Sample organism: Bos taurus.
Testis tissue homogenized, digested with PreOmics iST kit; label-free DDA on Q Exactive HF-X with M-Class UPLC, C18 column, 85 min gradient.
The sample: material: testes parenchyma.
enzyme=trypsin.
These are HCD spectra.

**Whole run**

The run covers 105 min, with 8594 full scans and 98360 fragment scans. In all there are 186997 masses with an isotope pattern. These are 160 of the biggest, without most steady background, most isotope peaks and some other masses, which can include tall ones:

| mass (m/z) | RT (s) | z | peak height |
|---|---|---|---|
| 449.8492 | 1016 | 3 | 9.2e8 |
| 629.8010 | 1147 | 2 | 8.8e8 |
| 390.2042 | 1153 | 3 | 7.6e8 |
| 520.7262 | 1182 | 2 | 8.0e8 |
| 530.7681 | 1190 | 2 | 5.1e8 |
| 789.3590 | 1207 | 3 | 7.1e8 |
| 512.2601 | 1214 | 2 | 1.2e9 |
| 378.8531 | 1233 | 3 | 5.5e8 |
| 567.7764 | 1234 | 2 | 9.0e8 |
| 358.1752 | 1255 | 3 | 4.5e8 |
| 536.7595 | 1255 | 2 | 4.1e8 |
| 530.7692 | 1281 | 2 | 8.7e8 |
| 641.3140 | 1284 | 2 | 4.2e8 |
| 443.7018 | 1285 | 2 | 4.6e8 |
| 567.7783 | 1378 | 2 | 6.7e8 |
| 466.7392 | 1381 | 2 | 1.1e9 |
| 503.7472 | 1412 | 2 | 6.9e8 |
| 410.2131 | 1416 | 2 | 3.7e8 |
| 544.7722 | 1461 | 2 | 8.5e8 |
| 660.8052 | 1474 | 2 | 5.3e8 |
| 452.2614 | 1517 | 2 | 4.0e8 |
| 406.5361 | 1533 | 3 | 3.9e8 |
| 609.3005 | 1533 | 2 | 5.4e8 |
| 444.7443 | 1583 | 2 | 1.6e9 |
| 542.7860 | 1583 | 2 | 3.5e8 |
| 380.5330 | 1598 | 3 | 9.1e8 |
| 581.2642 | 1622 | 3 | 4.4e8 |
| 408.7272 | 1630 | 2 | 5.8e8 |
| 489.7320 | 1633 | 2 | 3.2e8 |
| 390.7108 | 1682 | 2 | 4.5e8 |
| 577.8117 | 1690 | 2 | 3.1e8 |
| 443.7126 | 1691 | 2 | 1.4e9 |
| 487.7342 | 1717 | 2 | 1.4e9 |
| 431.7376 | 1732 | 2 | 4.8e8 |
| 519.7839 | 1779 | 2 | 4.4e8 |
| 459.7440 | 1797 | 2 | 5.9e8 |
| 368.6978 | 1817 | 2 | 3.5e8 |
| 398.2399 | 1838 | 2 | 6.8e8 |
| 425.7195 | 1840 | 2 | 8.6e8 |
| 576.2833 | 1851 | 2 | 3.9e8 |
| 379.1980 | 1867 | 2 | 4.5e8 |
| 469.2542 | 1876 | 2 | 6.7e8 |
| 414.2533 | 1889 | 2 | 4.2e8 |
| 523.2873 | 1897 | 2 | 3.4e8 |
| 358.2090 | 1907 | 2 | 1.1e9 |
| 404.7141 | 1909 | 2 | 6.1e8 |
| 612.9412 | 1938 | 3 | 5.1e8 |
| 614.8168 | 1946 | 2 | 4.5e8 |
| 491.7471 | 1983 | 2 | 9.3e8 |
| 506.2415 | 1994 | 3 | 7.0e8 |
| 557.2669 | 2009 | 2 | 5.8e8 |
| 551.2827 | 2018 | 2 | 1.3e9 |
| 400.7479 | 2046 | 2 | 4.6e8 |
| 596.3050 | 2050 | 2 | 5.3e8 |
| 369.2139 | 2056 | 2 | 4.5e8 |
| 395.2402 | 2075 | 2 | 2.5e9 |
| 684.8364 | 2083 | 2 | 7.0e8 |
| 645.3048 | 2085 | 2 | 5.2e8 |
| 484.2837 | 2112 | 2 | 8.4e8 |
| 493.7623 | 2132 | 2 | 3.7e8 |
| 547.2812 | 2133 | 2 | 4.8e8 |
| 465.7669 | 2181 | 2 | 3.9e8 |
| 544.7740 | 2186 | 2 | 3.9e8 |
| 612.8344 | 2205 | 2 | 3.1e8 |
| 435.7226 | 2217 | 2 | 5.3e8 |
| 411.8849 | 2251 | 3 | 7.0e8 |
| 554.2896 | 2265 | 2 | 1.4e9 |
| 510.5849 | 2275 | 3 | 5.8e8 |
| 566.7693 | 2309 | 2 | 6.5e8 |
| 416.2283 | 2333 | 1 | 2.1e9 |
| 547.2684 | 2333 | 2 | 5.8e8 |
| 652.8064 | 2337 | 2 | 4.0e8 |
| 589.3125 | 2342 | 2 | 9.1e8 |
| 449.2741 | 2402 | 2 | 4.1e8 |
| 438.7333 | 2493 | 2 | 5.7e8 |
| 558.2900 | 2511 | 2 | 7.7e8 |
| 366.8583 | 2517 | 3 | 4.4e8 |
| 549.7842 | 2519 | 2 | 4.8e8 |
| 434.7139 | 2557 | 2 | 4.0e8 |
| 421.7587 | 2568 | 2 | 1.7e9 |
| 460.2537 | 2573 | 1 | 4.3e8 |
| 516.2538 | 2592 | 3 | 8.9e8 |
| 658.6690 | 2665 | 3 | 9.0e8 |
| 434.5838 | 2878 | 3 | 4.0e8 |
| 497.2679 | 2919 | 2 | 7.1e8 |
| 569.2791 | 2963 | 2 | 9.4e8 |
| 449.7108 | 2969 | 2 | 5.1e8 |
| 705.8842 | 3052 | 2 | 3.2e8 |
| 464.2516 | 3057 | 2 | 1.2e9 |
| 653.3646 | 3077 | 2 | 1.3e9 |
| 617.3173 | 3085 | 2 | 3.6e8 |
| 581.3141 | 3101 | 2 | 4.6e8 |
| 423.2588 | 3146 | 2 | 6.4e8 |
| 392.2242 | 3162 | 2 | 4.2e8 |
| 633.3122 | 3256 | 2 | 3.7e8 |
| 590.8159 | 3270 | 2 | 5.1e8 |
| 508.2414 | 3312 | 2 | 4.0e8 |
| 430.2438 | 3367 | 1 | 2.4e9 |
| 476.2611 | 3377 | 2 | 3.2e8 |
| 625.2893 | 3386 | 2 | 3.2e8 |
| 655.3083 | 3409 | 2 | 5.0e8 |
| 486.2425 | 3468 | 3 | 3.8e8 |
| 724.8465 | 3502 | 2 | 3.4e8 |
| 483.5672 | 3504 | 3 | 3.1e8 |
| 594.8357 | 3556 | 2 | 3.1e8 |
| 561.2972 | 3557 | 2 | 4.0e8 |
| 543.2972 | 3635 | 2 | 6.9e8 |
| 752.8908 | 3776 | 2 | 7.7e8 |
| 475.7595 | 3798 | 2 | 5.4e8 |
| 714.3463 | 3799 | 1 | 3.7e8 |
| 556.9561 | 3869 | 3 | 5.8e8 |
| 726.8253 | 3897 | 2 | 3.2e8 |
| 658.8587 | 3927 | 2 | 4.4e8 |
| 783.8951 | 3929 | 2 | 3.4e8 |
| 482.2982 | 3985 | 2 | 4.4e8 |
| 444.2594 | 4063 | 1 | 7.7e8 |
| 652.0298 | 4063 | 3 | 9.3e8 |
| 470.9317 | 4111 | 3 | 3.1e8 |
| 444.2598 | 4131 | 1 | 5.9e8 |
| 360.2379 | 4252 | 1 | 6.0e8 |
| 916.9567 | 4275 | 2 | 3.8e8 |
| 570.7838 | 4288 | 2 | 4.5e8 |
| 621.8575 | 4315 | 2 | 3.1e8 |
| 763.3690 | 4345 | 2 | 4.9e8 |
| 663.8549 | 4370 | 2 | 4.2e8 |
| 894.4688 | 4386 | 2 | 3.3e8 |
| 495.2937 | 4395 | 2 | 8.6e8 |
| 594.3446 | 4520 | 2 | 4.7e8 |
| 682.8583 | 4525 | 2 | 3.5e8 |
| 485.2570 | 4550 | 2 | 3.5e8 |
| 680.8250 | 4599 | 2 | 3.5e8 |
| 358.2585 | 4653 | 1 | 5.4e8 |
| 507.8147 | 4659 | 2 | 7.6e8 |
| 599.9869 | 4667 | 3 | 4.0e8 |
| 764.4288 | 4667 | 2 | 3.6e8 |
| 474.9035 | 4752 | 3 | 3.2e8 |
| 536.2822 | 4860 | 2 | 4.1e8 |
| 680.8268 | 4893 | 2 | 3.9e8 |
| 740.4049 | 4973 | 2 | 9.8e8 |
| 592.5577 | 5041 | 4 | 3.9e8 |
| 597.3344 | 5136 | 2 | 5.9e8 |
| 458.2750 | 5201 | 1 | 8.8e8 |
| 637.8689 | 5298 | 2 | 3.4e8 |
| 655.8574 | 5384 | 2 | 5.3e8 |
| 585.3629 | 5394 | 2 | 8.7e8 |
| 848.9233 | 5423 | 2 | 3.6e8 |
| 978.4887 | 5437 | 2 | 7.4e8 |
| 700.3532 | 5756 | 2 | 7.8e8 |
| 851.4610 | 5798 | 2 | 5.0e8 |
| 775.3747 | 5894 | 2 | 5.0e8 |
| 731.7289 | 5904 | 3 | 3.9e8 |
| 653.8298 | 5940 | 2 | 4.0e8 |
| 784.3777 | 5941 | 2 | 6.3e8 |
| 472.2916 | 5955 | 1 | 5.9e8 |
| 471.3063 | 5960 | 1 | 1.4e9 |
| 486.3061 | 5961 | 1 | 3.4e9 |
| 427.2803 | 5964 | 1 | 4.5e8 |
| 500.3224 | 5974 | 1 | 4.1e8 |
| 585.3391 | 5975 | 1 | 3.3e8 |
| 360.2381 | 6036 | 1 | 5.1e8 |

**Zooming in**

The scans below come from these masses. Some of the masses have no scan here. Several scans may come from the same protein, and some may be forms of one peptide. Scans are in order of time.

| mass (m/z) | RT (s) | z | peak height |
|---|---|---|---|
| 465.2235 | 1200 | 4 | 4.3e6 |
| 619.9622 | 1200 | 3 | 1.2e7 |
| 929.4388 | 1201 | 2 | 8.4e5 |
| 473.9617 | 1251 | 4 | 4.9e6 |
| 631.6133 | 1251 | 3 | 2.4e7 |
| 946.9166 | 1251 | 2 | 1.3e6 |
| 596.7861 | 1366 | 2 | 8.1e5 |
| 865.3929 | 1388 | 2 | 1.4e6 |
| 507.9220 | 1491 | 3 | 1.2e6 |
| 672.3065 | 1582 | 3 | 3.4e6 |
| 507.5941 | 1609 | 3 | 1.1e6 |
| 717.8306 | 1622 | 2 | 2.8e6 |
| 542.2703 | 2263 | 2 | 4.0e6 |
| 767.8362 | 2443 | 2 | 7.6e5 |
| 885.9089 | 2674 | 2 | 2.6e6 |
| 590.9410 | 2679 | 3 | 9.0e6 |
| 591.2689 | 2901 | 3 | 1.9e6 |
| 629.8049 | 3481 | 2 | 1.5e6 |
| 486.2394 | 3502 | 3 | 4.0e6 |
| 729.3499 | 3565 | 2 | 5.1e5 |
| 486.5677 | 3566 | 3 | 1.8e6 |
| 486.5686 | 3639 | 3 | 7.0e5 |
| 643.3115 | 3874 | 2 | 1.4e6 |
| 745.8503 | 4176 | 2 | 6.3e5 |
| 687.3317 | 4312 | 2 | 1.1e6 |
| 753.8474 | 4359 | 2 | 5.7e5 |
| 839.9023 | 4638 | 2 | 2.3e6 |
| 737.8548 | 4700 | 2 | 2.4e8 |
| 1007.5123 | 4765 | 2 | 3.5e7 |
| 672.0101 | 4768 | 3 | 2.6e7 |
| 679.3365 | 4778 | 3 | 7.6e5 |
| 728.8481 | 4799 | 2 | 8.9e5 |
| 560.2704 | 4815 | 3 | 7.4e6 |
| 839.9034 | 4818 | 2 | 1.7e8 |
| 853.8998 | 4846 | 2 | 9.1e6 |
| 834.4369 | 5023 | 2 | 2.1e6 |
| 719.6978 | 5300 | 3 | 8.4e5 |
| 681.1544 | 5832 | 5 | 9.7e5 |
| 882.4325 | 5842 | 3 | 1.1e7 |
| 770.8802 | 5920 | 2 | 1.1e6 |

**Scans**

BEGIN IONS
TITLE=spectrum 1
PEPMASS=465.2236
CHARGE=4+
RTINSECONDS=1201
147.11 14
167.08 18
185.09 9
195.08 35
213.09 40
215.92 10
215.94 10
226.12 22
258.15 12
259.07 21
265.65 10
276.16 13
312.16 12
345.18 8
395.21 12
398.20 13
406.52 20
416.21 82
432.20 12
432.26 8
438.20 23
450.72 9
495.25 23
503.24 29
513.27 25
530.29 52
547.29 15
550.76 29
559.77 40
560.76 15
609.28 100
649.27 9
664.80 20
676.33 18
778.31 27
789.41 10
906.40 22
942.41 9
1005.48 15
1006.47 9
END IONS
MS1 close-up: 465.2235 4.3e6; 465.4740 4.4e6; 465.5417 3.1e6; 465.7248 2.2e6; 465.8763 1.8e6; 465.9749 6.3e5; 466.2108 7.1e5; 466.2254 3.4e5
Identified fragments: 147.11 (y1 +K); 276.16 (y2 +E); 649.27 (y5 +DEE); 778.31 (y6 +E); 906.40 (y7 +K); 1005.48 (y8 +V); 503.24 (y8++); 560.76 (y9++ +D); 609.28 (y10++ +P); 406.52 (y10+++); 345.18 (b3 +KTD); 416.21 (b4 +A); 513.27 (b5 +P); 258.15 (y2-H2O); 664.80 (y11-NH3++); 398.20 (b4-H2O); 185.09 (int(PD-CO)); 213.09 (int(PD)); 226.12 (int(PQ)); 312.16 (int(PDV))
Peptide matches:
- KTDAPQPDVKEDEEEK | high, 99%
Probably mixed in: EM(+15.99)EAELEDERK (3+, m/z 465.54): 432.26 (y3); 547.29 (y4); 676.33 (y5); 789.41 (y6)

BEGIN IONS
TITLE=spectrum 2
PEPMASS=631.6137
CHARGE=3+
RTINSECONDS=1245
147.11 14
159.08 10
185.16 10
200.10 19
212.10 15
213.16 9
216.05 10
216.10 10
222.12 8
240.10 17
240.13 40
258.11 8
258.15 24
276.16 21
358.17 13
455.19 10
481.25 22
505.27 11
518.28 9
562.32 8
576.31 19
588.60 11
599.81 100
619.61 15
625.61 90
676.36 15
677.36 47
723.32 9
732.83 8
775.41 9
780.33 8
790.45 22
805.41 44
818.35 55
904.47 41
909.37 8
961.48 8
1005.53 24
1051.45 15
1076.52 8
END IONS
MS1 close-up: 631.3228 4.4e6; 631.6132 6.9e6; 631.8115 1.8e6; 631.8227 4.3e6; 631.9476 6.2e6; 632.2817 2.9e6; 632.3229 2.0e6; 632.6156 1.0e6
Identified fragments: 147.11 (y1 +K); 276.16 (y2 +E); 518.28 (y4 +LE); 775.41 (y6 +EK); 904.47 (y7 +E); 961.48 (y8 +G); 481.25 (y8++); 1076.52 (y9 +D); 818.35 (y14++); 588.60 (y15+++ +K); 258.15 (b2 +EK); 723.32 (y12-H2O++); 240.13 (b2-H2O); 625.61 (precursor-H2O+++)
Peptide matches:
- EKGDEEEDGEEKLEEK | high, 99%
Probably mixed in: EQSQLTATQTR (2+, m/z 631.82): 258.11 (b2); 505.27 (y4); 576.31 (y5); 677.36 (y6); 1005.53 (y9)

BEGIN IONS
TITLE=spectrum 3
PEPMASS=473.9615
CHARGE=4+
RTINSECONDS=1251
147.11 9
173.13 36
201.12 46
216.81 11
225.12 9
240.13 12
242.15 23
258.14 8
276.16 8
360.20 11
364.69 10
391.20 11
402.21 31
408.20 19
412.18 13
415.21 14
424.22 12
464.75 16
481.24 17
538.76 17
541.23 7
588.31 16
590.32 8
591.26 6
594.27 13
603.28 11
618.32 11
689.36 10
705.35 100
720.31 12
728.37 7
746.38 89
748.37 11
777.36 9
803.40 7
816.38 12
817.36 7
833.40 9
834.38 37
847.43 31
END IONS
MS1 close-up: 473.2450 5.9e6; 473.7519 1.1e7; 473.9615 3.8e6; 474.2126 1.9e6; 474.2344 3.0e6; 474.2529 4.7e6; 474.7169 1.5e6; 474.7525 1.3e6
Same neutral mass as scan 2, at another charge and at about the same time. Shared peaks include that scan's b2, y1, y2 and y8++.
Identified fragments: 147.11 (y1 +K); 276.16 (y2 +E); 481.24 (y8++); 538.76 (y9++ +D); 603.28 (y10++ +E); 258.14 (b2 +EK); 594.27 (y10-H2O++); 240.13 (b2-H2O); 412.18 (b4-H2O); 541.23 (b5-H2O)
Peptide matches:
- EKGDEEEDGEEKLEEK | fairly high, 90%
Probably mixed in: VTGTLDANR (2+, m/z 473.75): 201.12 (b2); 360.20 (y3); 588.31 (y5); 746.38 (y7); 847.43 (y8)

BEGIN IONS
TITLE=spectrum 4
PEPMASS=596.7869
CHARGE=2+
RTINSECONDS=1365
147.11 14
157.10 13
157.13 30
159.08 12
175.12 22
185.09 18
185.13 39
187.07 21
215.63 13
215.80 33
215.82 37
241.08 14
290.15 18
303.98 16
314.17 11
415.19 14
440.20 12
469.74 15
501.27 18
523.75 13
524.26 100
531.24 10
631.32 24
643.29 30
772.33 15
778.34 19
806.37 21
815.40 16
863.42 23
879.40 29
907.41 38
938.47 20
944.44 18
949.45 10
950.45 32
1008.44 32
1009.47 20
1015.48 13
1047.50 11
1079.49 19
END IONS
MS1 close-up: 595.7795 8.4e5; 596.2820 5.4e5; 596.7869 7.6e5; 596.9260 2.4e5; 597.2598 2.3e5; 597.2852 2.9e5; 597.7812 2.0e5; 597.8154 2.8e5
Identified fragments: 175.12 (y1 +R); 290.15 (y2 +D); 631.32 (y5 +NNI); 778.34 (y6 +M(+15.99)); 879.40 (y7 +T); 440.20 (y7++); 1008.44 (y8 +E); 1079.49 (y9 +A); 185.13 (b2 +LA); 314.17 (b3 +E); 815.40 (y7-CH4SO); 944.44 (y8-CH4SO); 1015.48 (y9-CH4SO); 531.24 (y9-H2O++); 772.33 (b7-H2O); 157.13 (a2)
Peptide matches:
- LAETM(+15.99)NNIDR | high, 99%

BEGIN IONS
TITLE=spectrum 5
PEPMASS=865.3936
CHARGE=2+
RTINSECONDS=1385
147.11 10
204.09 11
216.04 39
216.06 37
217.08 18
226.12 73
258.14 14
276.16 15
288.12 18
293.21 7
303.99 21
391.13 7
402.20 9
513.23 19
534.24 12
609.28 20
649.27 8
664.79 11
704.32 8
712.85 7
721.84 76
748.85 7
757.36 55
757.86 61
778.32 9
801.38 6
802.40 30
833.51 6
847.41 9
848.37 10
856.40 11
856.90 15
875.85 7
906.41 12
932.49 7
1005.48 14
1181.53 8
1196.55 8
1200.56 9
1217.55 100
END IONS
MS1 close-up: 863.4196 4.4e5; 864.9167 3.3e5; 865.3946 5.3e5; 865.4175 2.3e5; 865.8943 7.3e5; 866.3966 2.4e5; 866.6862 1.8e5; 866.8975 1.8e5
Compared with scan 1, the neutral mass is about 128.09 Da lighter. The peaks in common include scan 1's y1, y2, y5, y6, y7, y8 and y10++. Moved by the same mass: scan 1's b3 to 217.08 (b2 here), b4 to 288.12 (b3 here).
Identified fragments: 147.11 (y1 +K); 276.16 (y2 +E); 534.24 (y4 +EE); 649.27 (y5 +D); 778.32 (y6 +E); 906.41 (y7 +K); 1005.48 (y8 +V); 1217.55 (y10 +PD); 609.28 (y10++); 721.84 (y12++ +PQ); 757.36 (y13++ +A); 217.08 (b2 +TD); 288.12 (b3 +A); 513.23 (b5 +PQ); 1196.55 (b11); 258.14 (y2-H2O); 664.79 (y11-NH3++); 748.85 (y13-NH3++); 226.12 (int(PQ)); 757.86 (y13++ isotope)
Peptide matches:
- TDAPQPDVKEDEEEK | high, 99%

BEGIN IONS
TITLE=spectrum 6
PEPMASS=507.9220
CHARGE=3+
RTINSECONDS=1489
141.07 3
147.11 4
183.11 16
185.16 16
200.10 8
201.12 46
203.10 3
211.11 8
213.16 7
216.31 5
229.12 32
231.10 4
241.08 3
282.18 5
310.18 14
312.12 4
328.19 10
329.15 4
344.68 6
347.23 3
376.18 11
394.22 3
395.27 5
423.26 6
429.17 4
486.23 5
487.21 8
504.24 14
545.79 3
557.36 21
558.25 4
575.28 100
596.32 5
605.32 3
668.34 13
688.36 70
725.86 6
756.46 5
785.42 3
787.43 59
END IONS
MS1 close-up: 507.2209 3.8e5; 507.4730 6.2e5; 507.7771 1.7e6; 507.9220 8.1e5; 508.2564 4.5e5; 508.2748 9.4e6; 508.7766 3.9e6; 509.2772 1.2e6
Identified fragments: 605.32 (y5); 545.79 (y9++); 596.32 (y10++ +T); 668.34 (y12++ +GS); 725.86 (y13++ +D)
Peptide matches:
- ADGSTITRN(+0.98)VETTR | medium, 80%

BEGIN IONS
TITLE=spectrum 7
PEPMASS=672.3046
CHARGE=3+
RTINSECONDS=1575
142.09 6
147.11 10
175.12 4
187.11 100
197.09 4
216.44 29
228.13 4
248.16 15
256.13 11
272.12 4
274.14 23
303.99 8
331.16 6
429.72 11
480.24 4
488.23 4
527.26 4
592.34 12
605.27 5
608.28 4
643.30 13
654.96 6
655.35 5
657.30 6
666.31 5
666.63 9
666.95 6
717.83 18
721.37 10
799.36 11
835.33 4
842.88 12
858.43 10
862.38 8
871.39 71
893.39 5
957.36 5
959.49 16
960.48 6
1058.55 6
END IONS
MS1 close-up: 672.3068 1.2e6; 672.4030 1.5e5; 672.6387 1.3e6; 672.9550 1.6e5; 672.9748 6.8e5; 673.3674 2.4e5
Identified fragments: 147.11 (y1 +K); 248.16 (y2 +T); 592.34 (y6); 721.37 (y7 +E); 858.43 (y8 +H); 429.72 (y8++); 959.49 (y9 +T); 480.24 (y9++); 1058.55 (y10 +V); 717.83 (y13++ +SC(+57.02)E); 799.36 (y14++ +Y); 842.88 (y15++ +S); 871.39 (y16++ +G); 274.14 (b2 +SK(+58.01)); 331.16 (b3 +G); 957.36 (b8); 862.38 (y16-H2O++); 256.13 (b2-H2O); 666.31 (precursor-H2O+++); 666.63 (precursor-NH3+++)
Peptide matches:
- SK(+58.01)GSYSC(+57.02)EVTHEGSTVTK | medium, 75%

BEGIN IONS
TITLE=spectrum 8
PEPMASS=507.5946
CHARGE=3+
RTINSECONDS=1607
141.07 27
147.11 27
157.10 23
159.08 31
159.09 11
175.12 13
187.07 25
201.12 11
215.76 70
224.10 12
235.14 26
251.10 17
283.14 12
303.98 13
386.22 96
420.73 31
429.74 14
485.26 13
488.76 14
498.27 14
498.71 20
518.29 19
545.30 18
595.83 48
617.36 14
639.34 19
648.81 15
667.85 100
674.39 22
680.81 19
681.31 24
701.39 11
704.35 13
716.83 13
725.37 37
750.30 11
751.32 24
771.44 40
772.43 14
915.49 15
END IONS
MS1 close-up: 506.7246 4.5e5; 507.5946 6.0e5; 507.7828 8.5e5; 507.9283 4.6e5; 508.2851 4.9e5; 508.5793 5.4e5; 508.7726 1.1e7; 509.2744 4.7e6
Identified fragments: 175.12 (y1 +R); 488.76 (y8++); 545.30 (y9++ +I); 595.83 (y10++ +T); 639.34 (y11++ +S); 667.85 (y12++ +G); 725.37 (y13++ +D); 187.07 (b2 +AD); 159.08 (a2)
Peptide matches:
- ADGSTITRNVETTR | high, 99%
Probably mixed in: VGSPGVSVNAK (2+, m/z 507.78): 147.11 (y1); 157.10 (b2); 518.29 (y5); 617.36 (y6); 674.39 (y7); 771.44 (y8); 915.49 (y10)

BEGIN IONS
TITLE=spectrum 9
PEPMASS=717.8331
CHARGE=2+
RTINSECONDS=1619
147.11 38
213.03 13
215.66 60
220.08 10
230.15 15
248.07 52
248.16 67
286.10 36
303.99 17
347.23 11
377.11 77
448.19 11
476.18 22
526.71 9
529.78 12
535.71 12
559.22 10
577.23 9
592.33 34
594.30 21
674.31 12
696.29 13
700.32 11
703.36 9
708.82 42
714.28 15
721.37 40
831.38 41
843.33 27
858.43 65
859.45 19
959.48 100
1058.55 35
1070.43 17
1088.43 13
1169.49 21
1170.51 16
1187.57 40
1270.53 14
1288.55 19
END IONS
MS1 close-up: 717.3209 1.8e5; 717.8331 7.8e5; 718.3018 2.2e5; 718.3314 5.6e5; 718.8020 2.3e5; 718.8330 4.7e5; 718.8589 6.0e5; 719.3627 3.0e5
Identified fragments: 147.11 (y1 +K); 248.16 (y2 +T); 347.23 (y3 +V); 592.33 (y6 +GST); 721.37 (y7 +E); 858.43 (y8 +H); 959.48 (y9 +T); 1058.55 (y10 +V); 529.78 (y10++); 594.30 (y11++ +E); 674.31 (y12++ +C(+57.02)); 248.07 (b2 +SC(+57.02)); 377.11 (b3 +E); 476.18 (b4 +V); 577.23 (b5 +T); 714.28 (b6 +H); 843.33 (b7 +E); 1088.43 (b10 +GST); 1288.55 (b12 +VT); 230.15 (y2-H2O); 703.36 (y7-H2O); 559.22 (b5-H2O); 535.71 (b10-H2O++); 1169.49 (b11-H2O); 1270.53 (b12-H2O); 220.08 (a2); 448.19 (a4); 708.82 (precursor-H2O++)
Peptide matches:
- SC(+57.02)EVTHEGSTVTK | high, 99%

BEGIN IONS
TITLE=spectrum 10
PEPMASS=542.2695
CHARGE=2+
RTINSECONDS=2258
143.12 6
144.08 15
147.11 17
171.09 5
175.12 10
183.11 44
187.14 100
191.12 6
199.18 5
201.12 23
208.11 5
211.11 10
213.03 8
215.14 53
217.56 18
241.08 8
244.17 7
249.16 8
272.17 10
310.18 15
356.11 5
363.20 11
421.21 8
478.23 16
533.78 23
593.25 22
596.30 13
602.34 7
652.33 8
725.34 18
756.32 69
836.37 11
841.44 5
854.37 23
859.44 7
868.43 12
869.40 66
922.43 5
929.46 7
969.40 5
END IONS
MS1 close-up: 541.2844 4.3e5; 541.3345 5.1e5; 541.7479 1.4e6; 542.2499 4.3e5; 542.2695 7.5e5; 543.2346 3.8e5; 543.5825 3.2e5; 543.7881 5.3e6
Identified fragments: 175.12 (y1 +R); 363.20 (y3 +TS); 478.23 (y4 +D); 593.25 (y5 +D); 756.32 (y6 +Y); 869.40 (y7 +I); 215.14 (b2 +TL); 187.14 (a2)
Peptide matches:
- TLIYDDTSR | high, 99%

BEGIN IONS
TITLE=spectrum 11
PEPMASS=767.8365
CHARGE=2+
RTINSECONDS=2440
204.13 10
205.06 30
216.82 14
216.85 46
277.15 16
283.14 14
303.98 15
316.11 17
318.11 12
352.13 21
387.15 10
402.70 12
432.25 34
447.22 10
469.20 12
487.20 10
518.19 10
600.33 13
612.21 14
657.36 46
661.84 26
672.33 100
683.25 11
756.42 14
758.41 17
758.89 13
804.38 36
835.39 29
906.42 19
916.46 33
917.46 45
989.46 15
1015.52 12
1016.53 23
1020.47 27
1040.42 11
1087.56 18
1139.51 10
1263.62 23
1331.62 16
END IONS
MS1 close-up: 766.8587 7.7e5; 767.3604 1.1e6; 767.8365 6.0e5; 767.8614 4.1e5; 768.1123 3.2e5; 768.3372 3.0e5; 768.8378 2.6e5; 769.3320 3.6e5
Identified fragments: 204.13 (y2 +GK); 447.22 (y4 +QD); 672.33 (y6 +PQ); 835.39 (y7 +Y); 906.42 (y8 +A); 1020.47 (y9 +N); 205.06 (b2 +GM(+15.99)); 352.13 (b3 +F); 612.21 (b5-NH3); 683.25 (b6-NH3); 469.20 (int(PQQD))
Peptide matches:
- GM(+15.99)FYNAYPQQDGK | high, 99%
Probably mixed in: MADEAVC(+57.02)VGPAPTSK (2+, m/z 766.86): 318.11 (b3); 432.25 (y4); 518.19 (b5); 600.33 (y6); 657.36 (y7); 916.46 (y9); 1015.52 (y10)

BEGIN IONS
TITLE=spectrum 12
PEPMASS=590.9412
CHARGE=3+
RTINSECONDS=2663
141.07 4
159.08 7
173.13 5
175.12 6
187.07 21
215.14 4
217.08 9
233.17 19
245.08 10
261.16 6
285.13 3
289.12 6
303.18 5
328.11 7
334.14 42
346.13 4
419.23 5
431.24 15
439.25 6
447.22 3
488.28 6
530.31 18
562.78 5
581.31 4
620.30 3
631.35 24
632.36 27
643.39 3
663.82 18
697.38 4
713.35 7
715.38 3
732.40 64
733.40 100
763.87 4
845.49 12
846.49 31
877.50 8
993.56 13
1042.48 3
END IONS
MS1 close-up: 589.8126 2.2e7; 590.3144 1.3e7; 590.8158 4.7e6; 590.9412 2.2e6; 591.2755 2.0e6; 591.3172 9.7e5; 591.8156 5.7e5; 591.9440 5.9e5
Identified fragments: 175.12 (y1 +R); 530.31 (y5); 643.39 (y6 +I); 877.50 (y8 +PH); 439.25 (y8++); 562.78 (y10++ +C(+57.02)S); 620.30 (y11++ +D); 663.82 (y12++ +S); 713.35 (y13++ +V); 763.87 (y14++ +T); 245.08 (b2 +DE); 346.13 (b3 +T); 328.11 (b3-H2O); 217.08 (a2)
Peptide matches:
- DETVSDC(+57.02)SPHIANIGR | high, 99%

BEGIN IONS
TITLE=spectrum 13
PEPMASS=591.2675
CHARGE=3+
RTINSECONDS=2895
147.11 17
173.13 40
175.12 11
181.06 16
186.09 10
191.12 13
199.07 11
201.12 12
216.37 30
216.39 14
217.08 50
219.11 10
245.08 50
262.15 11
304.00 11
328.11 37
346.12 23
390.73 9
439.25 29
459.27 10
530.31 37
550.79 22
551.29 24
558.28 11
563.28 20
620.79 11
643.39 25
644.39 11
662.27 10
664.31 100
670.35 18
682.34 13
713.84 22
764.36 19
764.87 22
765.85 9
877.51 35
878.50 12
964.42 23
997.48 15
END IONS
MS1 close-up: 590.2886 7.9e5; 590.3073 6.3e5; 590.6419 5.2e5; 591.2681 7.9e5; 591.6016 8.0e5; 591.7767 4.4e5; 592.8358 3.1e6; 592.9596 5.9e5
Identified fragments: no ion series assigned
Peptide matches: no confident match

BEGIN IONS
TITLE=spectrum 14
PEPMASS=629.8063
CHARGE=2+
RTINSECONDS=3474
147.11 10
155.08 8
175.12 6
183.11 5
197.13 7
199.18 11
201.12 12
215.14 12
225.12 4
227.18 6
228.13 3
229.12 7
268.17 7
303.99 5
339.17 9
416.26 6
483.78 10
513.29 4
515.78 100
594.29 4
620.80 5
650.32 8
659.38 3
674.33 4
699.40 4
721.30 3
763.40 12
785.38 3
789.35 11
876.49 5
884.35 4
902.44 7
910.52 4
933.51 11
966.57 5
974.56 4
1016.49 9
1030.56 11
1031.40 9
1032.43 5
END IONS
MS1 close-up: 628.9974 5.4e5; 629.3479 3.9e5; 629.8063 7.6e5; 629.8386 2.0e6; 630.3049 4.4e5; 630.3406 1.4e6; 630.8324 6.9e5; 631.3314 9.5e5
Identified fragments: 147.11 (y1 +K); 674.33 (y5); 789.35 (y6 +D); 902.44 (y7 +L); 1016.49 (y8 +N); 225.12 (b2-H2O); 339.17 (b3-H2O); 215.14 (a2); 620.80 (precursor-H2O++)
Peptide matches:
- ELNLDQFHDK | high, 99%

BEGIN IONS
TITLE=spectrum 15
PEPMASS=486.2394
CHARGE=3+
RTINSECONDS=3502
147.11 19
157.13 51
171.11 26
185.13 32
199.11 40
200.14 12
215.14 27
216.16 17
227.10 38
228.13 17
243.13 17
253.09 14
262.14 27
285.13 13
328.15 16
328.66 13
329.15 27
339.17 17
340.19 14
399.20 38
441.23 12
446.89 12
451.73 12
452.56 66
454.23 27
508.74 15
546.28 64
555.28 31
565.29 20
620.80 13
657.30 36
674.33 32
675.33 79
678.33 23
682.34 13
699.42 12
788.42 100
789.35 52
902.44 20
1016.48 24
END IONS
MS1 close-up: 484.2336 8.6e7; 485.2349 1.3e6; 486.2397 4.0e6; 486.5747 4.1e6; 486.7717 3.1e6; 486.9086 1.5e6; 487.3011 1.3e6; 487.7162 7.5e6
Compared with scan 14, the neutral mass is about 198.10 Da heavier. The peaks in common include scan 14's y1, y5, y6, y7 and y8.
Identified fragments: 147.11 (y1 +K); 262.14 (y2 +D); 399.20 (y3 +H); 674.33 (y5 +QF); 789.35 (y6 +D); 902.44 (y7 +L); 451.73 (y7++); 1016.48 (y8 +N); 508.74 (y8++); 565.29 (y9++ +L); 678.33 (y11++ +PE); 452.56 (y11+++); 199.11 (b2 +TP); 328.15 (b3 +E); 441.23 (b4 +L); 555.28 (b5 +N); 657.30 (y5-NH3); 328.66 (y5-H2O++); 329.15 (y5-NH3++); 620.80 (y10-H2O++); 171.11 (a2); 200.14 (int(LN-CO)); 215.14 (int(EL-CO)); 227.10 (int(PE)); 228.13 (int(LN)); 243.13 (int(EL)); 253.09 (int(HD)); 285.13 (int(FH)); 340.19 (int(PEL)); 454.23 (int(PELN)); 682.34 (int(PELNLD))
Peptide matches:
- TPELNLDQFHDK | high, 99%

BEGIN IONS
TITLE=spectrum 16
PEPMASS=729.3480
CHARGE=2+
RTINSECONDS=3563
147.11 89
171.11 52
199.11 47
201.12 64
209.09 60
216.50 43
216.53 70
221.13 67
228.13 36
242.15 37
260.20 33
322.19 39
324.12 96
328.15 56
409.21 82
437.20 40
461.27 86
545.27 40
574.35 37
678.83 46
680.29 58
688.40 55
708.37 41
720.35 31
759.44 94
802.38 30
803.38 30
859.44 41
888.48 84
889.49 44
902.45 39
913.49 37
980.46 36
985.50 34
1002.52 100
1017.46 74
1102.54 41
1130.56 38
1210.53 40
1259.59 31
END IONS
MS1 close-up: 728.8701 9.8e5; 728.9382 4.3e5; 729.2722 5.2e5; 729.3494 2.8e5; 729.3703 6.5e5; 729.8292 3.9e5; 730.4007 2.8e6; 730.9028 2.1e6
Against scan 15, this peptide measures about 0.99 Da heavier. The peaks in common include scan 15's b2, b3, y1 and y7. Moved by the same mass, divided by the ion's charge: scan 15's y8 to 1017.46, y11++ to 678.83.
Identified fragments: 147.11 (y1 +K); 902.45 (y7); 1017.46 (y8 +N(+0.98)); 1130.56 (y9 +L); 1259.59 (y10 +E); 678.83 (y11++ +P); 199.11 (b2 +TP); 328.15 (b3 +E); 171.11 (a2); 720.35 (precursor-H2O++)
Peptide matches:
- TPELN(+0.98)LDQFHDK | fairly high, 95%

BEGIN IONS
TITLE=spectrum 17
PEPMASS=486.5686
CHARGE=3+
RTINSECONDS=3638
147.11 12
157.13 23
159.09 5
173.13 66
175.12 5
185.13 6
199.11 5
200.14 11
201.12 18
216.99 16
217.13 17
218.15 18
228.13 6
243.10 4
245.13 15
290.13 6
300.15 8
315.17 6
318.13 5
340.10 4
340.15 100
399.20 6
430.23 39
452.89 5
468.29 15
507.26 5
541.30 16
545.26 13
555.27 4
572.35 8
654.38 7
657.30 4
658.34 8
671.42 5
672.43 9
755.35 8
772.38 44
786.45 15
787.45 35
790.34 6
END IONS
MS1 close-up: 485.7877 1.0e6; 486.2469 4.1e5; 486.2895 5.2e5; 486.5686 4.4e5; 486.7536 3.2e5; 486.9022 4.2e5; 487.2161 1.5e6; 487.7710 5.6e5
Against scan 15, the neutral mass is about 0.99 Da heavier. The peaks in common include that scan's b2, b5, y1 and y3. Shifted by that mass, divided by the ion's charge: that scan's y6 to 790.34, y11+++ to 452.89.
Identified fragments: 147.11 (y1 +K); 399.20 (y3 +HD); 790.34 (y6 +DQ(+0.98)F); 452.89 (y11+++); 199.11 (b2 +TP); 555.27 (b5 +ELN); 657.30 (y5-H2O); 300.15 (a3)
Peptide matches:
- TPELNLDQ(+0.98)FHDK | low, 60%

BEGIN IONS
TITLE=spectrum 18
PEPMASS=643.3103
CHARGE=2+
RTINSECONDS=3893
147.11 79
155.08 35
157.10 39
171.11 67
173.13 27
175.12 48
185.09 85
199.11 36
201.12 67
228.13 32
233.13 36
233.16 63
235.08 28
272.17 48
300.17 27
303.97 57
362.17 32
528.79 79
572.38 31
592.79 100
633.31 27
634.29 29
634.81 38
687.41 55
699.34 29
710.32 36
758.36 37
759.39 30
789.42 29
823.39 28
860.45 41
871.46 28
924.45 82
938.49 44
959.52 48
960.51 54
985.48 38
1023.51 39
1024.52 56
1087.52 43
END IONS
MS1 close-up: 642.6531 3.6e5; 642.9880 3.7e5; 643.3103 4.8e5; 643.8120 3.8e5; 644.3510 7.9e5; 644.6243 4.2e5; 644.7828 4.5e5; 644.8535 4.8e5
Identified fragments: 147.11 (y1 +K); 710.32 (y6); 924.45 (y8 +TI); 1087.52 (y9 +Y); 592.79 (y10++ +P); 199.11 (b2 +TP); 362.17 (b3 +Y); 860.45 (y8-CH4SO); 1023.51 (y9-CH4SO); 171.11 (a2)
Peptide matches:
- TPYTIM(+15.99)FGPDK | high, 99%

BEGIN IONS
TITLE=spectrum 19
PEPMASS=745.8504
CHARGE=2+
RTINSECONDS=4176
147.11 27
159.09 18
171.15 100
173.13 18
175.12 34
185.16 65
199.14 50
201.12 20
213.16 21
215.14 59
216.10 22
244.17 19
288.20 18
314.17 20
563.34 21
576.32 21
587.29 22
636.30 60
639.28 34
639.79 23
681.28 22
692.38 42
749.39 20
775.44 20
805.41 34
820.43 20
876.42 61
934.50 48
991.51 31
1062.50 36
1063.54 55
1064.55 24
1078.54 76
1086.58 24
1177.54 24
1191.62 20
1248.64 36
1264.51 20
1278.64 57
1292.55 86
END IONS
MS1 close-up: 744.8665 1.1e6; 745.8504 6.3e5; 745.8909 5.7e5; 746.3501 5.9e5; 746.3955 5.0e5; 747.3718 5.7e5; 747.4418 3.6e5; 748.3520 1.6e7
Identified fragments: 147.11 (y1 +K); 576.32 (y5); 876.42 (y8 +AND); 1062.50 (y9 +W); 1177.54 (y10 +D); 1292.55 (y11 +D); 199.14 (b2 +VV); 314.17 (b3 +D); 171.15 (a2); 159.09 (immonium W)
Peptide matches:
- VVDDWANDGW(+15.99)GLK | medium, 70%

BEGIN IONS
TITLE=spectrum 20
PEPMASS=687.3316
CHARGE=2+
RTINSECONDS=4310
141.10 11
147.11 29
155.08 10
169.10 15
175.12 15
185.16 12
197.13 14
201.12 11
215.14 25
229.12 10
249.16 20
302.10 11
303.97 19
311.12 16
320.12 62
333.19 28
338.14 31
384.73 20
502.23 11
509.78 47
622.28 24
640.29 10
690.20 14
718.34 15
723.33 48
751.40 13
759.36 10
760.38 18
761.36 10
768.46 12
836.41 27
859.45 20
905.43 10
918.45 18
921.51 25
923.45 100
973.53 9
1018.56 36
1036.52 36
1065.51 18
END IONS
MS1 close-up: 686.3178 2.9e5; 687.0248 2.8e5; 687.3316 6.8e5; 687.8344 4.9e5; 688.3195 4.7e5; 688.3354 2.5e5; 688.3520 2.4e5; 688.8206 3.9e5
Identified fragments: 147.11 (y1 +K); 333.19 (y2 +W); 622.28 (y5 +SSD); 723.33 (y6 +T); 836.41 (y7 +L); 923.45 (y8 +S); 1036.52 (y9 +L); 338.14 (b3 +SSY); 905.43 (y8-H2O); 320.12 (b3-H2O); 197.13 (int(LT-H2O)); 201.12 (int(LS)); 215.14 (int(LT))
Peptide matches:
- SSYLSLTSSDWK | high, 99%

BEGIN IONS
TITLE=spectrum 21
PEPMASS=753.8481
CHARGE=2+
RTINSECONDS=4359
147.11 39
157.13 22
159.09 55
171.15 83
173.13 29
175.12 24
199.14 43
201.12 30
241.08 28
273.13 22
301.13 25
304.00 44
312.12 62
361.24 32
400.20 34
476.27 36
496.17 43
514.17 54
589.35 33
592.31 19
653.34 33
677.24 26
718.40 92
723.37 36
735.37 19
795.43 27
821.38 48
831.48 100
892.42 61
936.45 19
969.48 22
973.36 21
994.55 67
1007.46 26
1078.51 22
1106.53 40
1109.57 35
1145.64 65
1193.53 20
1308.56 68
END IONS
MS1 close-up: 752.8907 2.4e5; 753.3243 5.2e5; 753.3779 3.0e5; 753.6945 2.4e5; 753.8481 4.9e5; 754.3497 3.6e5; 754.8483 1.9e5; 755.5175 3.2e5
Identified fragments: 147.11 (y1 +K); 592.31 (y5); 821.38 (y7 +ND); 892.42 (y8 +A); 1078.51 (y9 +W); 1193.53 (y10 +D); 1308.56 (y11 +D); 199.14 (b2 +VV); 171.15 (a2); 159.09 (immonium W)
Peptide matches:
- VVDDWANDGW(+31.99)GLK | fairly high, 85%

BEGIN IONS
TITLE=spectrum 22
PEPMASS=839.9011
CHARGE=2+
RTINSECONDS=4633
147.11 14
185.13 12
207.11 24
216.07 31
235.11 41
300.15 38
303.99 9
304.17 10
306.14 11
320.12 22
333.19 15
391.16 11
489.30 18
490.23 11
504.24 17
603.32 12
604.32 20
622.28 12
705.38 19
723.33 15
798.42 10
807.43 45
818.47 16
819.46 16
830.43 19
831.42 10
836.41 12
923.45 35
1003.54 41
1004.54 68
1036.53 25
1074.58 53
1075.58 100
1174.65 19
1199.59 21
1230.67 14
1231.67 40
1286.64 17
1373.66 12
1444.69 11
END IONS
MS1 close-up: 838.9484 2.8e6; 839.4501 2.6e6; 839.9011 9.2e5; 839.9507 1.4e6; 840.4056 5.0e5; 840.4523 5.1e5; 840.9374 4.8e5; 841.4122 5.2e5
Against scan 20, the neutral mass is about 305.14 Da heavier. Recurring here: scan 20's y1, y2, y5, y6, y7, y8 and y9.
Identified fragments: 147.11 (y1 +K); 333.19 (y2 +W); 622.28 (y5 +SSD); 723.33 (y6 +T); 836.41 (y7 +L); 923.45 (y8 +S); 1036.53 (y9 +L); 1199.59 (y10 +Y); 1373.66 (y12 +SS); 1444.69 (y13 +A); 235.11 (b2 +YA); 306.14 (b3 +A); 207.11 (a2)
Peptide matches:
- YAASSYLSLTSSDWK | high, 99%

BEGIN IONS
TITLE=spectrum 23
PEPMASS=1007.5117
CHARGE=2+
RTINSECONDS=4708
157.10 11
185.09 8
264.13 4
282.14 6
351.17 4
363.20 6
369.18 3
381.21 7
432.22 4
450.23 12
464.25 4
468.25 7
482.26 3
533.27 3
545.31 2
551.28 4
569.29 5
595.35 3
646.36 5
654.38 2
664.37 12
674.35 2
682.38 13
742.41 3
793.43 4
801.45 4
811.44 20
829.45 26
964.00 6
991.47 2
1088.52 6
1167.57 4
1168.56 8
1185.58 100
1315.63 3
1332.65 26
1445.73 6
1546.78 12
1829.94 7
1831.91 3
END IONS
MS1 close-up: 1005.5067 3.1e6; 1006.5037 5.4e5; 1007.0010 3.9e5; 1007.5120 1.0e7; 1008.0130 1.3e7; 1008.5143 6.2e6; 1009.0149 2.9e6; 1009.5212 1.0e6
Identified fragments: 432.22 (y4); 545.31 (y5 +L); 674.35 (y6 +E); 991.47 (y9 +STE); 1088.52 (y10 +P); 1185.58 (y11 +P); 1332.65 (y12 +F); 1445.73 (y13 +L); 1546.78 (y14 +T); 1829.94 (y17 +PSV); 964.00 (y18++ +P); 185.09 (b2 +SP); 282.14 (b3 +P); 369.18 (b4 +S); 468.25 (b5 +V); 569.29 (b6 +T); 682.38 (b7 +L); 829.45 (b8 +F); 1167.57 (y11-H2O); 1168.56 (y11-NH3); 1315.63 (y12-NH3); 264.13 (b3-H2O); 351.17 (b4-H2O); 450.23 (b5-H2O); 551.28 (b6-H2O); 664.37 (b7-H2O); 811.44 (b8-H2O); 157.10 (a2); 654.38 (a7); 801.45 (a8); 381.21 (int(PPSV)); 482.26 (int(PPSVT)); 595.35 (int(PPSVTL))
Peptide matches:
- SPPSVTLFPPSTEELNGNK | high, 99%

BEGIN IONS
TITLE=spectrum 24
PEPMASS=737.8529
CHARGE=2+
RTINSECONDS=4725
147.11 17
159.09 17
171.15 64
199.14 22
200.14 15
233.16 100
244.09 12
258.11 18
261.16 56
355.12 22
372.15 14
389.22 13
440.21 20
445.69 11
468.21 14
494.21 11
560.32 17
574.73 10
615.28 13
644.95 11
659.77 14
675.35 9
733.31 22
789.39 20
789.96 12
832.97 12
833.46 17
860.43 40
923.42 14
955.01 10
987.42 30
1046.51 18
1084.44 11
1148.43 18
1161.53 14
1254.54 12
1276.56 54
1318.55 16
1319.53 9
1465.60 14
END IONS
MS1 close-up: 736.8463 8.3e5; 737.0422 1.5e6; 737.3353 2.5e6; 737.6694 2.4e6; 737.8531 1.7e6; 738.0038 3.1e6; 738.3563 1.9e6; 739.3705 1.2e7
Compared with scan 21, this peptide measures about 31.99 Da lighter. The peaks in common include that scan's b2 and y1. Shifted by that mass: that scan's y5 to 560.32, y7 to 789.39, y8 to 860.43, y9 to 1046.51, y10 to 1161.53.
Identified fragments: 147.11 (y1 +K); 560.32 (y5); 675.35 (y6 +D); 789.39 (y7 +N); 860.43 (y8 +A); 1046.51 (y9 +W); 1161.53 (y10 +D); 1276.56 (y11 +D); 199.14 (b2 +VV); 615.28 (b5 +DDW); 171.15 (a2); 159.09 (immonium W)
Peptide matches:
- VVDDWANDGWGLK | high, 99%

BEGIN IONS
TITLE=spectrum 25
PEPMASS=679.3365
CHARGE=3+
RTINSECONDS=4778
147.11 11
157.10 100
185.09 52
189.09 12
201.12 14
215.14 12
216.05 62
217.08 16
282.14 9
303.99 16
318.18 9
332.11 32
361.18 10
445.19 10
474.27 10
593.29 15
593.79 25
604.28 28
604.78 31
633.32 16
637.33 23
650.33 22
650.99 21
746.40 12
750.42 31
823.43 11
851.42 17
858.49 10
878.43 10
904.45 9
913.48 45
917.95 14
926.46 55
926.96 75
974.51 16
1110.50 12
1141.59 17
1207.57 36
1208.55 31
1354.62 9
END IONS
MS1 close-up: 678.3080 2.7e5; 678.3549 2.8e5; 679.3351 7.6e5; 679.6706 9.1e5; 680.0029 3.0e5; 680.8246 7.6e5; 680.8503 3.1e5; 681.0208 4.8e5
Identified fragments: 147.11 (y1 +K); 318.18 (y3 +GN); 1110.50 (y10); 1207.57 (y11 +P); 604.28 (y11++); 1354.62 (y12 +F); 926.46 (y17++); 650.33 (y18+++ +P); 185.09 (b2 +SP); 282.14 (b3 +P); 917.95 (y17-NH3++); 157.10 (a2); 926.96 (y17++ isotope)
Peptide matches:
- SPPSVTLFPPSTEELNGNK with a sodium ion in place of a proton (+21.982 Da) (unlocalised) | low, 40%

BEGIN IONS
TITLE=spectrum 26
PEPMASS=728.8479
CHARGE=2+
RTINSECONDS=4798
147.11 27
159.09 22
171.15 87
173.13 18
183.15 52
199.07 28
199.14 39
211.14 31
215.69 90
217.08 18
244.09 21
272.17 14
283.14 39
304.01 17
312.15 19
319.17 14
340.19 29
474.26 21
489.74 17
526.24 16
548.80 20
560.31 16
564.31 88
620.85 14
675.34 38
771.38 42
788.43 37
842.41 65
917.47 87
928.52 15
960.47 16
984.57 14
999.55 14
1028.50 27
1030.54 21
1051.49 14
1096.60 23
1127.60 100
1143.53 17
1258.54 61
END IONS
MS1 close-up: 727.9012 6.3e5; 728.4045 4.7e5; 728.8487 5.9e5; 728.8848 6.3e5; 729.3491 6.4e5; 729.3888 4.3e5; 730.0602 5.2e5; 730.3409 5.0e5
Compared with scan 24, this peptide measures about 18.01 Da lighter. Shared peaks include that scan's b2, y1 and y5. Moved by the same mass: that scan's y7 to 771.38, y8 to 842.41, y9 to 1028.50, y10 to 1143.53, y11 to 1258.54.
Identified fragments: 147.11 (y1 +K); 560.31 (y5); 771.38 (y7 +ND(-18.01)); 842.41 (y8 +A); 1028.50 (y9 +W); 1143.53 (y10 +D); 1258.54 (y11 +D); 199.14 (b2 +VV); 171.15 (a2); 159.09 (immonium W)
Peptide matches:
- VVDDWAND(-18.01)GWGLK | medium, 75%

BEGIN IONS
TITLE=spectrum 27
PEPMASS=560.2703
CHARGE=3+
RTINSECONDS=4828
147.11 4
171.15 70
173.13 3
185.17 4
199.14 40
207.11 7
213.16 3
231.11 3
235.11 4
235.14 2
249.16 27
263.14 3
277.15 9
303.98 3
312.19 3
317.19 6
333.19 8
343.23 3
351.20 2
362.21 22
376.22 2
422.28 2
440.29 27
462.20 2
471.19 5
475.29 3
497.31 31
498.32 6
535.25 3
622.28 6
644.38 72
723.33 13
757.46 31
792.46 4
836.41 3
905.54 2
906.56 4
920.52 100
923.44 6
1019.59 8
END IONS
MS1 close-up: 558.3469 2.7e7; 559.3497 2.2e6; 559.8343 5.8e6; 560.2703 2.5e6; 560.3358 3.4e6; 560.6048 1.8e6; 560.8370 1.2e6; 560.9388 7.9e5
Same neutral mass as scan 22, at another charge, but 3 min later. Shared peaks include scan 22's b2, y1, y2, y5, y6, y7 and y8.
Identified fragments: 147.11 (y1 +K); 333.19 (y2 +W); 535.25 (y4 +SD); 622.28 (y5 +S); 723.33 (y6 +T); 836.41 (y7 +L); 923.44 (y8 +S); 235.11 (b2 +YA); 462.20 (b5-H2O); 207.11 (a2)
Peptide matches:
- YAASSYLSLTSSDWK | fairly high, 90%

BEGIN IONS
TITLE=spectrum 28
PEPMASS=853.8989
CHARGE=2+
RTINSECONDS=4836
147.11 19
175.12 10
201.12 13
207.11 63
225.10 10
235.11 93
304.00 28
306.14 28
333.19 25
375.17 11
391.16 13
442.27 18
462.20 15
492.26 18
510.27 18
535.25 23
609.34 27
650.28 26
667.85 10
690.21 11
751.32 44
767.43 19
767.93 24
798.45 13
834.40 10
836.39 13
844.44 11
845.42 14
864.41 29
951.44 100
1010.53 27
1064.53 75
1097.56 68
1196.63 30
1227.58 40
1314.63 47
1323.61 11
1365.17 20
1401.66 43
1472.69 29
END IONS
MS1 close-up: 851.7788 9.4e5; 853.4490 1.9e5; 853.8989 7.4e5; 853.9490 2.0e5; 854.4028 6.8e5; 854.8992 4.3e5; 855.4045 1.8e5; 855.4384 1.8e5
Identified fragments: 147.11 (y1 +K); 333.19 (y2 +W); 535.25 (y4 +SD); 650.28 (y5 +D); 751.32 (y6 +T); 864.41 (y7 +L); 951.44 (y8 +S); 1064.53 (y9 +L); 1227.58 (y10 +Y); 1314.63 (y11 +S); 1401.66 (y12 +S); 1472.69 (y13 +A); 235.11 (b2 +YA); 306.14 (b3 +A); 375.17 (b4-H2O); 462.20 (b5-H2O); 207.11 (a2); 201.12 (int(LS))
Peptide matches:
- YAASSYLSLTDSDWK | high, 99%

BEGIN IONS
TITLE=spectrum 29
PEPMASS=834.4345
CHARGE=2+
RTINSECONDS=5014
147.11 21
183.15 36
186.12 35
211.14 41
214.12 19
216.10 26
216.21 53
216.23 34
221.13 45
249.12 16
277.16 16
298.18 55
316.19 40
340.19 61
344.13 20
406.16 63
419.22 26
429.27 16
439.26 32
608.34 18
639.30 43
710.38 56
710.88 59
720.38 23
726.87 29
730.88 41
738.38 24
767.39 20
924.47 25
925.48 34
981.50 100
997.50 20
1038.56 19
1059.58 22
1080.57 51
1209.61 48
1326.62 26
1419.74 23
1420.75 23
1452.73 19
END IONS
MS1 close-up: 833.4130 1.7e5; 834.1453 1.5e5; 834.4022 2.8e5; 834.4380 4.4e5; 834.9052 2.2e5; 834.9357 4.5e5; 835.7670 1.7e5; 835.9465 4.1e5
Identified fragments: 147.11 (y1 +K); 419.22 (y4 +SGQ); 639.30 (y6 +GY); 738.38 (y7 +V); 924.47 (y9 +SV); 981.50 (y10 +G); 1080.57 (y11 +V); 1209.61 (y12 +E); 1419.74 (y14 +PL); 710.38 (y14++); 249.12 (b2 +TF); 720.38 (y7-H2O); 221.13 (a2); 340.19 (int(PLE)); 439.26 (int(PLEV)); 710.88 (y14++ isotope); 1420.75 (y14 isotope)
Peptide matches:
- TFPLEVGSVVGYSGQK | high, 99%

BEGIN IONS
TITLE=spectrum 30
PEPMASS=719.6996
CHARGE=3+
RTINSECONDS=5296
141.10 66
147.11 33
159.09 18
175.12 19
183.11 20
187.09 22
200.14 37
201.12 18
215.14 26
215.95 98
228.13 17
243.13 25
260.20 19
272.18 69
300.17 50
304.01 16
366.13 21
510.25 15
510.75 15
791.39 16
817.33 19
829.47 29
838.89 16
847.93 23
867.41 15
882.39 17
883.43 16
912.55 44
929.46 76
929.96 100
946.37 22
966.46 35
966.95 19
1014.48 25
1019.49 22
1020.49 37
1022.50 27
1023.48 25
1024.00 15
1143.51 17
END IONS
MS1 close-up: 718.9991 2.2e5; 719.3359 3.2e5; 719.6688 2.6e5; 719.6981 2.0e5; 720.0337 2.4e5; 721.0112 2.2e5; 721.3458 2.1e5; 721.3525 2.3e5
Identified fragments: 147.11 (y1 +K); 260.20 (y2 +L); 912.55 (y9); 847.93 (y15++); 929.46 (y16++ +Y); 1022.50 (y17++ +W); 300.17 (b2 +LW); 272.18 (a2); 159.09 (immonium W); 929.96 (y16++ isotope)
Peptide matches:
- LWYC(+57.02)DLHQEPNGITGILK | fairly high, 90%

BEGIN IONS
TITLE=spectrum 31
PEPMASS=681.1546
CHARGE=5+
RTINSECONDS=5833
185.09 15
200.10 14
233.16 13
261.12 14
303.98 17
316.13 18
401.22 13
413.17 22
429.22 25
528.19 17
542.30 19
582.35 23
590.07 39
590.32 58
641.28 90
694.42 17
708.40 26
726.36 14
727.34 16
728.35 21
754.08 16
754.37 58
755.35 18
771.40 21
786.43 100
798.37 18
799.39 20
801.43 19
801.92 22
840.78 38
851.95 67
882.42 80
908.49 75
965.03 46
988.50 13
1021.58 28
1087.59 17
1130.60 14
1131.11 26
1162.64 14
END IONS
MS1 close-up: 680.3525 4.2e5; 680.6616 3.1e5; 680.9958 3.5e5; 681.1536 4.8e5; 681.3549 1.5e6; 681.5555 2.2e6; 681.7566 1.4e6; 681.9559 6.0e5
Identified fragments: 694.42 (y6); 582.35 (y10++); 708.40 (y12++ +HD); 801.43 (y14++ +AD); 851.95 (y15++ +T); 908.49 (y16++ +L); 965.03 (y17++ +L); 1021.58 (y18++ +L); 1130.60 (y20++ +SM); 754.08 (y20+++); 786.43 (y21+++ +P); 840.78 (y22+++ +Y); 641.28 (b6); 754.37 (b7 +I); 882.42 (b8 +Q); 726.36 (a7); 185.09 (int(PS)); 261.12 (int(YP)); 316.13 (int(PSM)); 413.17 (int(PEAD)); 429.22 (int(PSML)); 528.19 (int(PEADD)); 542.30 (int(PSMLL)); 1131.11 (y20++ isotope)
Peptide matches:
- LPEADDIQYPSMLLLTADHDDRVVPLHSLK | fairly high, 90%

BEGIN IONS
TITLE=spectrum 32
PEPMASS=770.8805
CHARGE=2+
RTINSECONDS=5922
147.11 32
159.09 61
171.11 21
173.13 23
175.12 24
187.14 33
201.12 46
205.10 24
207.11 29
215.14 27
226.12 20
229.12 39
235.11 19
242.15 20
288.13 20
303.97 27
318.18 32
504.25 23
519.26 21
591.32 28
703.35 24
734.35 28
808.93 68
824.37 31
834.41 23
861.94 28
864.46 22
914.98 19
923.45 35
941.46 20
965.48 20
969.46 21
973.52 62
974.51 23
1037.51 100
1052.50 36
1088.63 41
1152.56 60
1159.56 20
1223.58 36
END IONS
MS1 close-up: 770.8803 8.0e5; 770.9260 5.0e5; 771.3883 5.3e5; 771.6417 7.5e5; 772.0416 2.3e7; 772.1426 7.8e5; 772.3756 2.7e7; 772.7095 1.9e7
Identified fragments: 147.11 (y1 +K); 1037.51 (y8); 519.26 (y8++); 1223.58 (y10 +AD); 205.10 (b2 +FG); 318.18 (b3 +I); 504.25 (b5 +AD); 973.52 (y8-CH4SO); 242.15 (int(GIA)); 159.09 (immonium W)
Peptide matches:
- FGIADPAEIM(+15.99)WFK | fairly high, 90%

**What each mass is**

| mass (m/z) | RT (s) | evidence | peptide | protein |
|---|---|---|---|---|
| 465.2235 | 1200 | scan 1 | KTDAPQPDVKEDEEEK | CANX |
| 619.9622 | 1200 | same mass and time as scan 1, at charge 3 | KTDAPQPDVKEDEEEK | CANX |
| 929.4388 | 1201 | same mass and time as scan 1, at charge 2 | KTDAPQPDVKEDEEEK | CANX |
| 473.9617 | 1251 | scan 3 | EKGDEEEDGEEKLEEK | CANX |
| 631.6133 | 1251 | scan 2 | EKGDEEEDGEEKLEEK | CANX |
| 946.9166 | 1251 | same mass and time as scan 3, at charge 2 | EKGDEEEDGEEKLEEK | CANX |
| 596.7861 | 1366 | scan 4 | LAETM(+15.99)NNIDR | FNBP1L |
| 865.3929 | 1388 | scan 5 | TDAPQPDVKEDEEEK | CANX |
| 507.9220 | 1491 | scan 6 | ADGSTITRN(+0.98)VETTR (uncertain) | IGL@, if the peptide is right |
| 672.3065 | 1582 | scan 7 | SK(+58.01)GSYSC(+57.02)EVTHEGSTVTK (uncertain) | IGL@, if the peptide is right |
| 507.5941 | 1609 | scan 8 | ADGSTITRNVETTR | IGL@ |
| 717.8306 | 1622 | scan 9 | SC(+57.02)EVTHEGSTVTK | IGL@ |
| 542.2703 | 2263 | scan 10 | TLIYDDTSR | a variant or close relative of IGL@ |
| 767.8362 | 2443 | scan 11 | GM(+15.99)FYNAYPQQDGK | PREP |
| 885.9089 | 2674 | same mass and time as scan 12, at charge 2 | DETVSDC(+57.02)SPHIANIGR | CAPZB |
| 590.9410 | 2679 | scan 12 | DETVSDC(+57.02)SPHIANIGR | CAPZB |
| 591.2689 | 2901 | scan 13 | unlabelled | - |
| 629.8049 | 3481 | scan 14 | ELNLDQFHDK | CANX |
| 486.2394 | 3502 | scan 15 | TPELNLDQFHDK | CANX |
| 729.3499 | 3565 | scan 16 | TPELN(+0.98)LDQFHDK | CANX |
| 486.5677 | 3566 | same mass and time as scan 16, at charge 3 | TPELN(+0.98)LDQFHDK | CANX |
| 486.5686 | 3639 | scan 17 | TPELNLDQ(+0.98)FHDK (uncertain) | CANX, if the peptide is right |
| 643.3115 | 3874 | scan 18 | TPYTIM(+15.99)FGPDK | CANX |
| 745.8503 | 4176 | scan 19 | VVDDWANDGW(+15.99)GLK (uncertain) | CANX, if the peptide is right |
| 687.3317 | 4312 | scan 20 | SSYLSLTSSDWK | IGL@ |
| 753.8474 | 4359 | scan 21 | VVDDWANDGW(+31.99)GLK | CANX |
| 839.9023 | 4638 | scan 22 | YAASSYLSLTSSDWK | IGL@ |
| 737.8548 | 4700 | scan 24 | VVDDWANDGWGLK | CANX |
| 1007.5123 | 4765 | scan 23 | SPPSVTLFPPSTEELNGNK | IGL@ |
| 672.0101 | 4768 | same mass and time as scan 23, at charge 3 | SPPSVTLFPPSTEELNGNK | IGL@ |
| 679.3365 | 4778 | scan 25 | SPPSVTLFPPSTEELNGNK with a sodium ion in place of a proton (+21.982 Da); the site is not settled (only a guess) | IGL@, if the peptide is right |
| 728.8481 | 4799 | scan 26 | VVDDWAND(-18.01)GWGLK (uncertain) | CANX, if the peptide is right |
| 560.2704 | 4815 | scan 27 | YAASSYLSLTSSDWK | IGL@ |
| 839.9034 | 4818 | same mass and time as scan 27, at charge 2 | YAASSYLSLTSSDWK | IGL@ |
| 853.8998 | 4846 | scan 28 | YAASSYLSLTDSDWK | a variant or close relative of IGL@ |
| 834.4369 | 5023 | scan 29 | TFPLEVGSVVGYSGQK | PREP |
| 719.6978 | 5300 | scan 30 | LWYC(+57.02)DLHQEPNGITGILK | PREP |
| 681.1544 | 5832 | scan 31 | LPEADDIQYPSMLLLTADHDDRVVPLHSLK | a variant or close relative of PREP |
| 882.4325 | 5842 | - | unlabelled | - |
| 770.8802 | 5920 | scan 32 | FGIADPAEIM(+15.99)WFK | ACOX1 |

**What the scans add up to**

- Scans 1, 2, 3, 5, 14, 15, 16, 18, 21 and 24: 7 peptides of Calnexin (CANX, A7Z066). These scans cover residues 172-194, 447-459, 517-532 and 537-552 of its 593 residues. Scans 17, 19 and 26 may belong here too.
- Scans 8, 9, 10, 20, 22, 23, 27 and 28: 7 peptides of IGL@ protein (IGL@, Q3T101) or of its close relatives. Scans 6, 7 and 25 may belong here too.
- Scans 11, 29, 30 and 31: 4 peptides of Prolyl endopeptidase (PREP, Q9XTA2) or of its close relatives.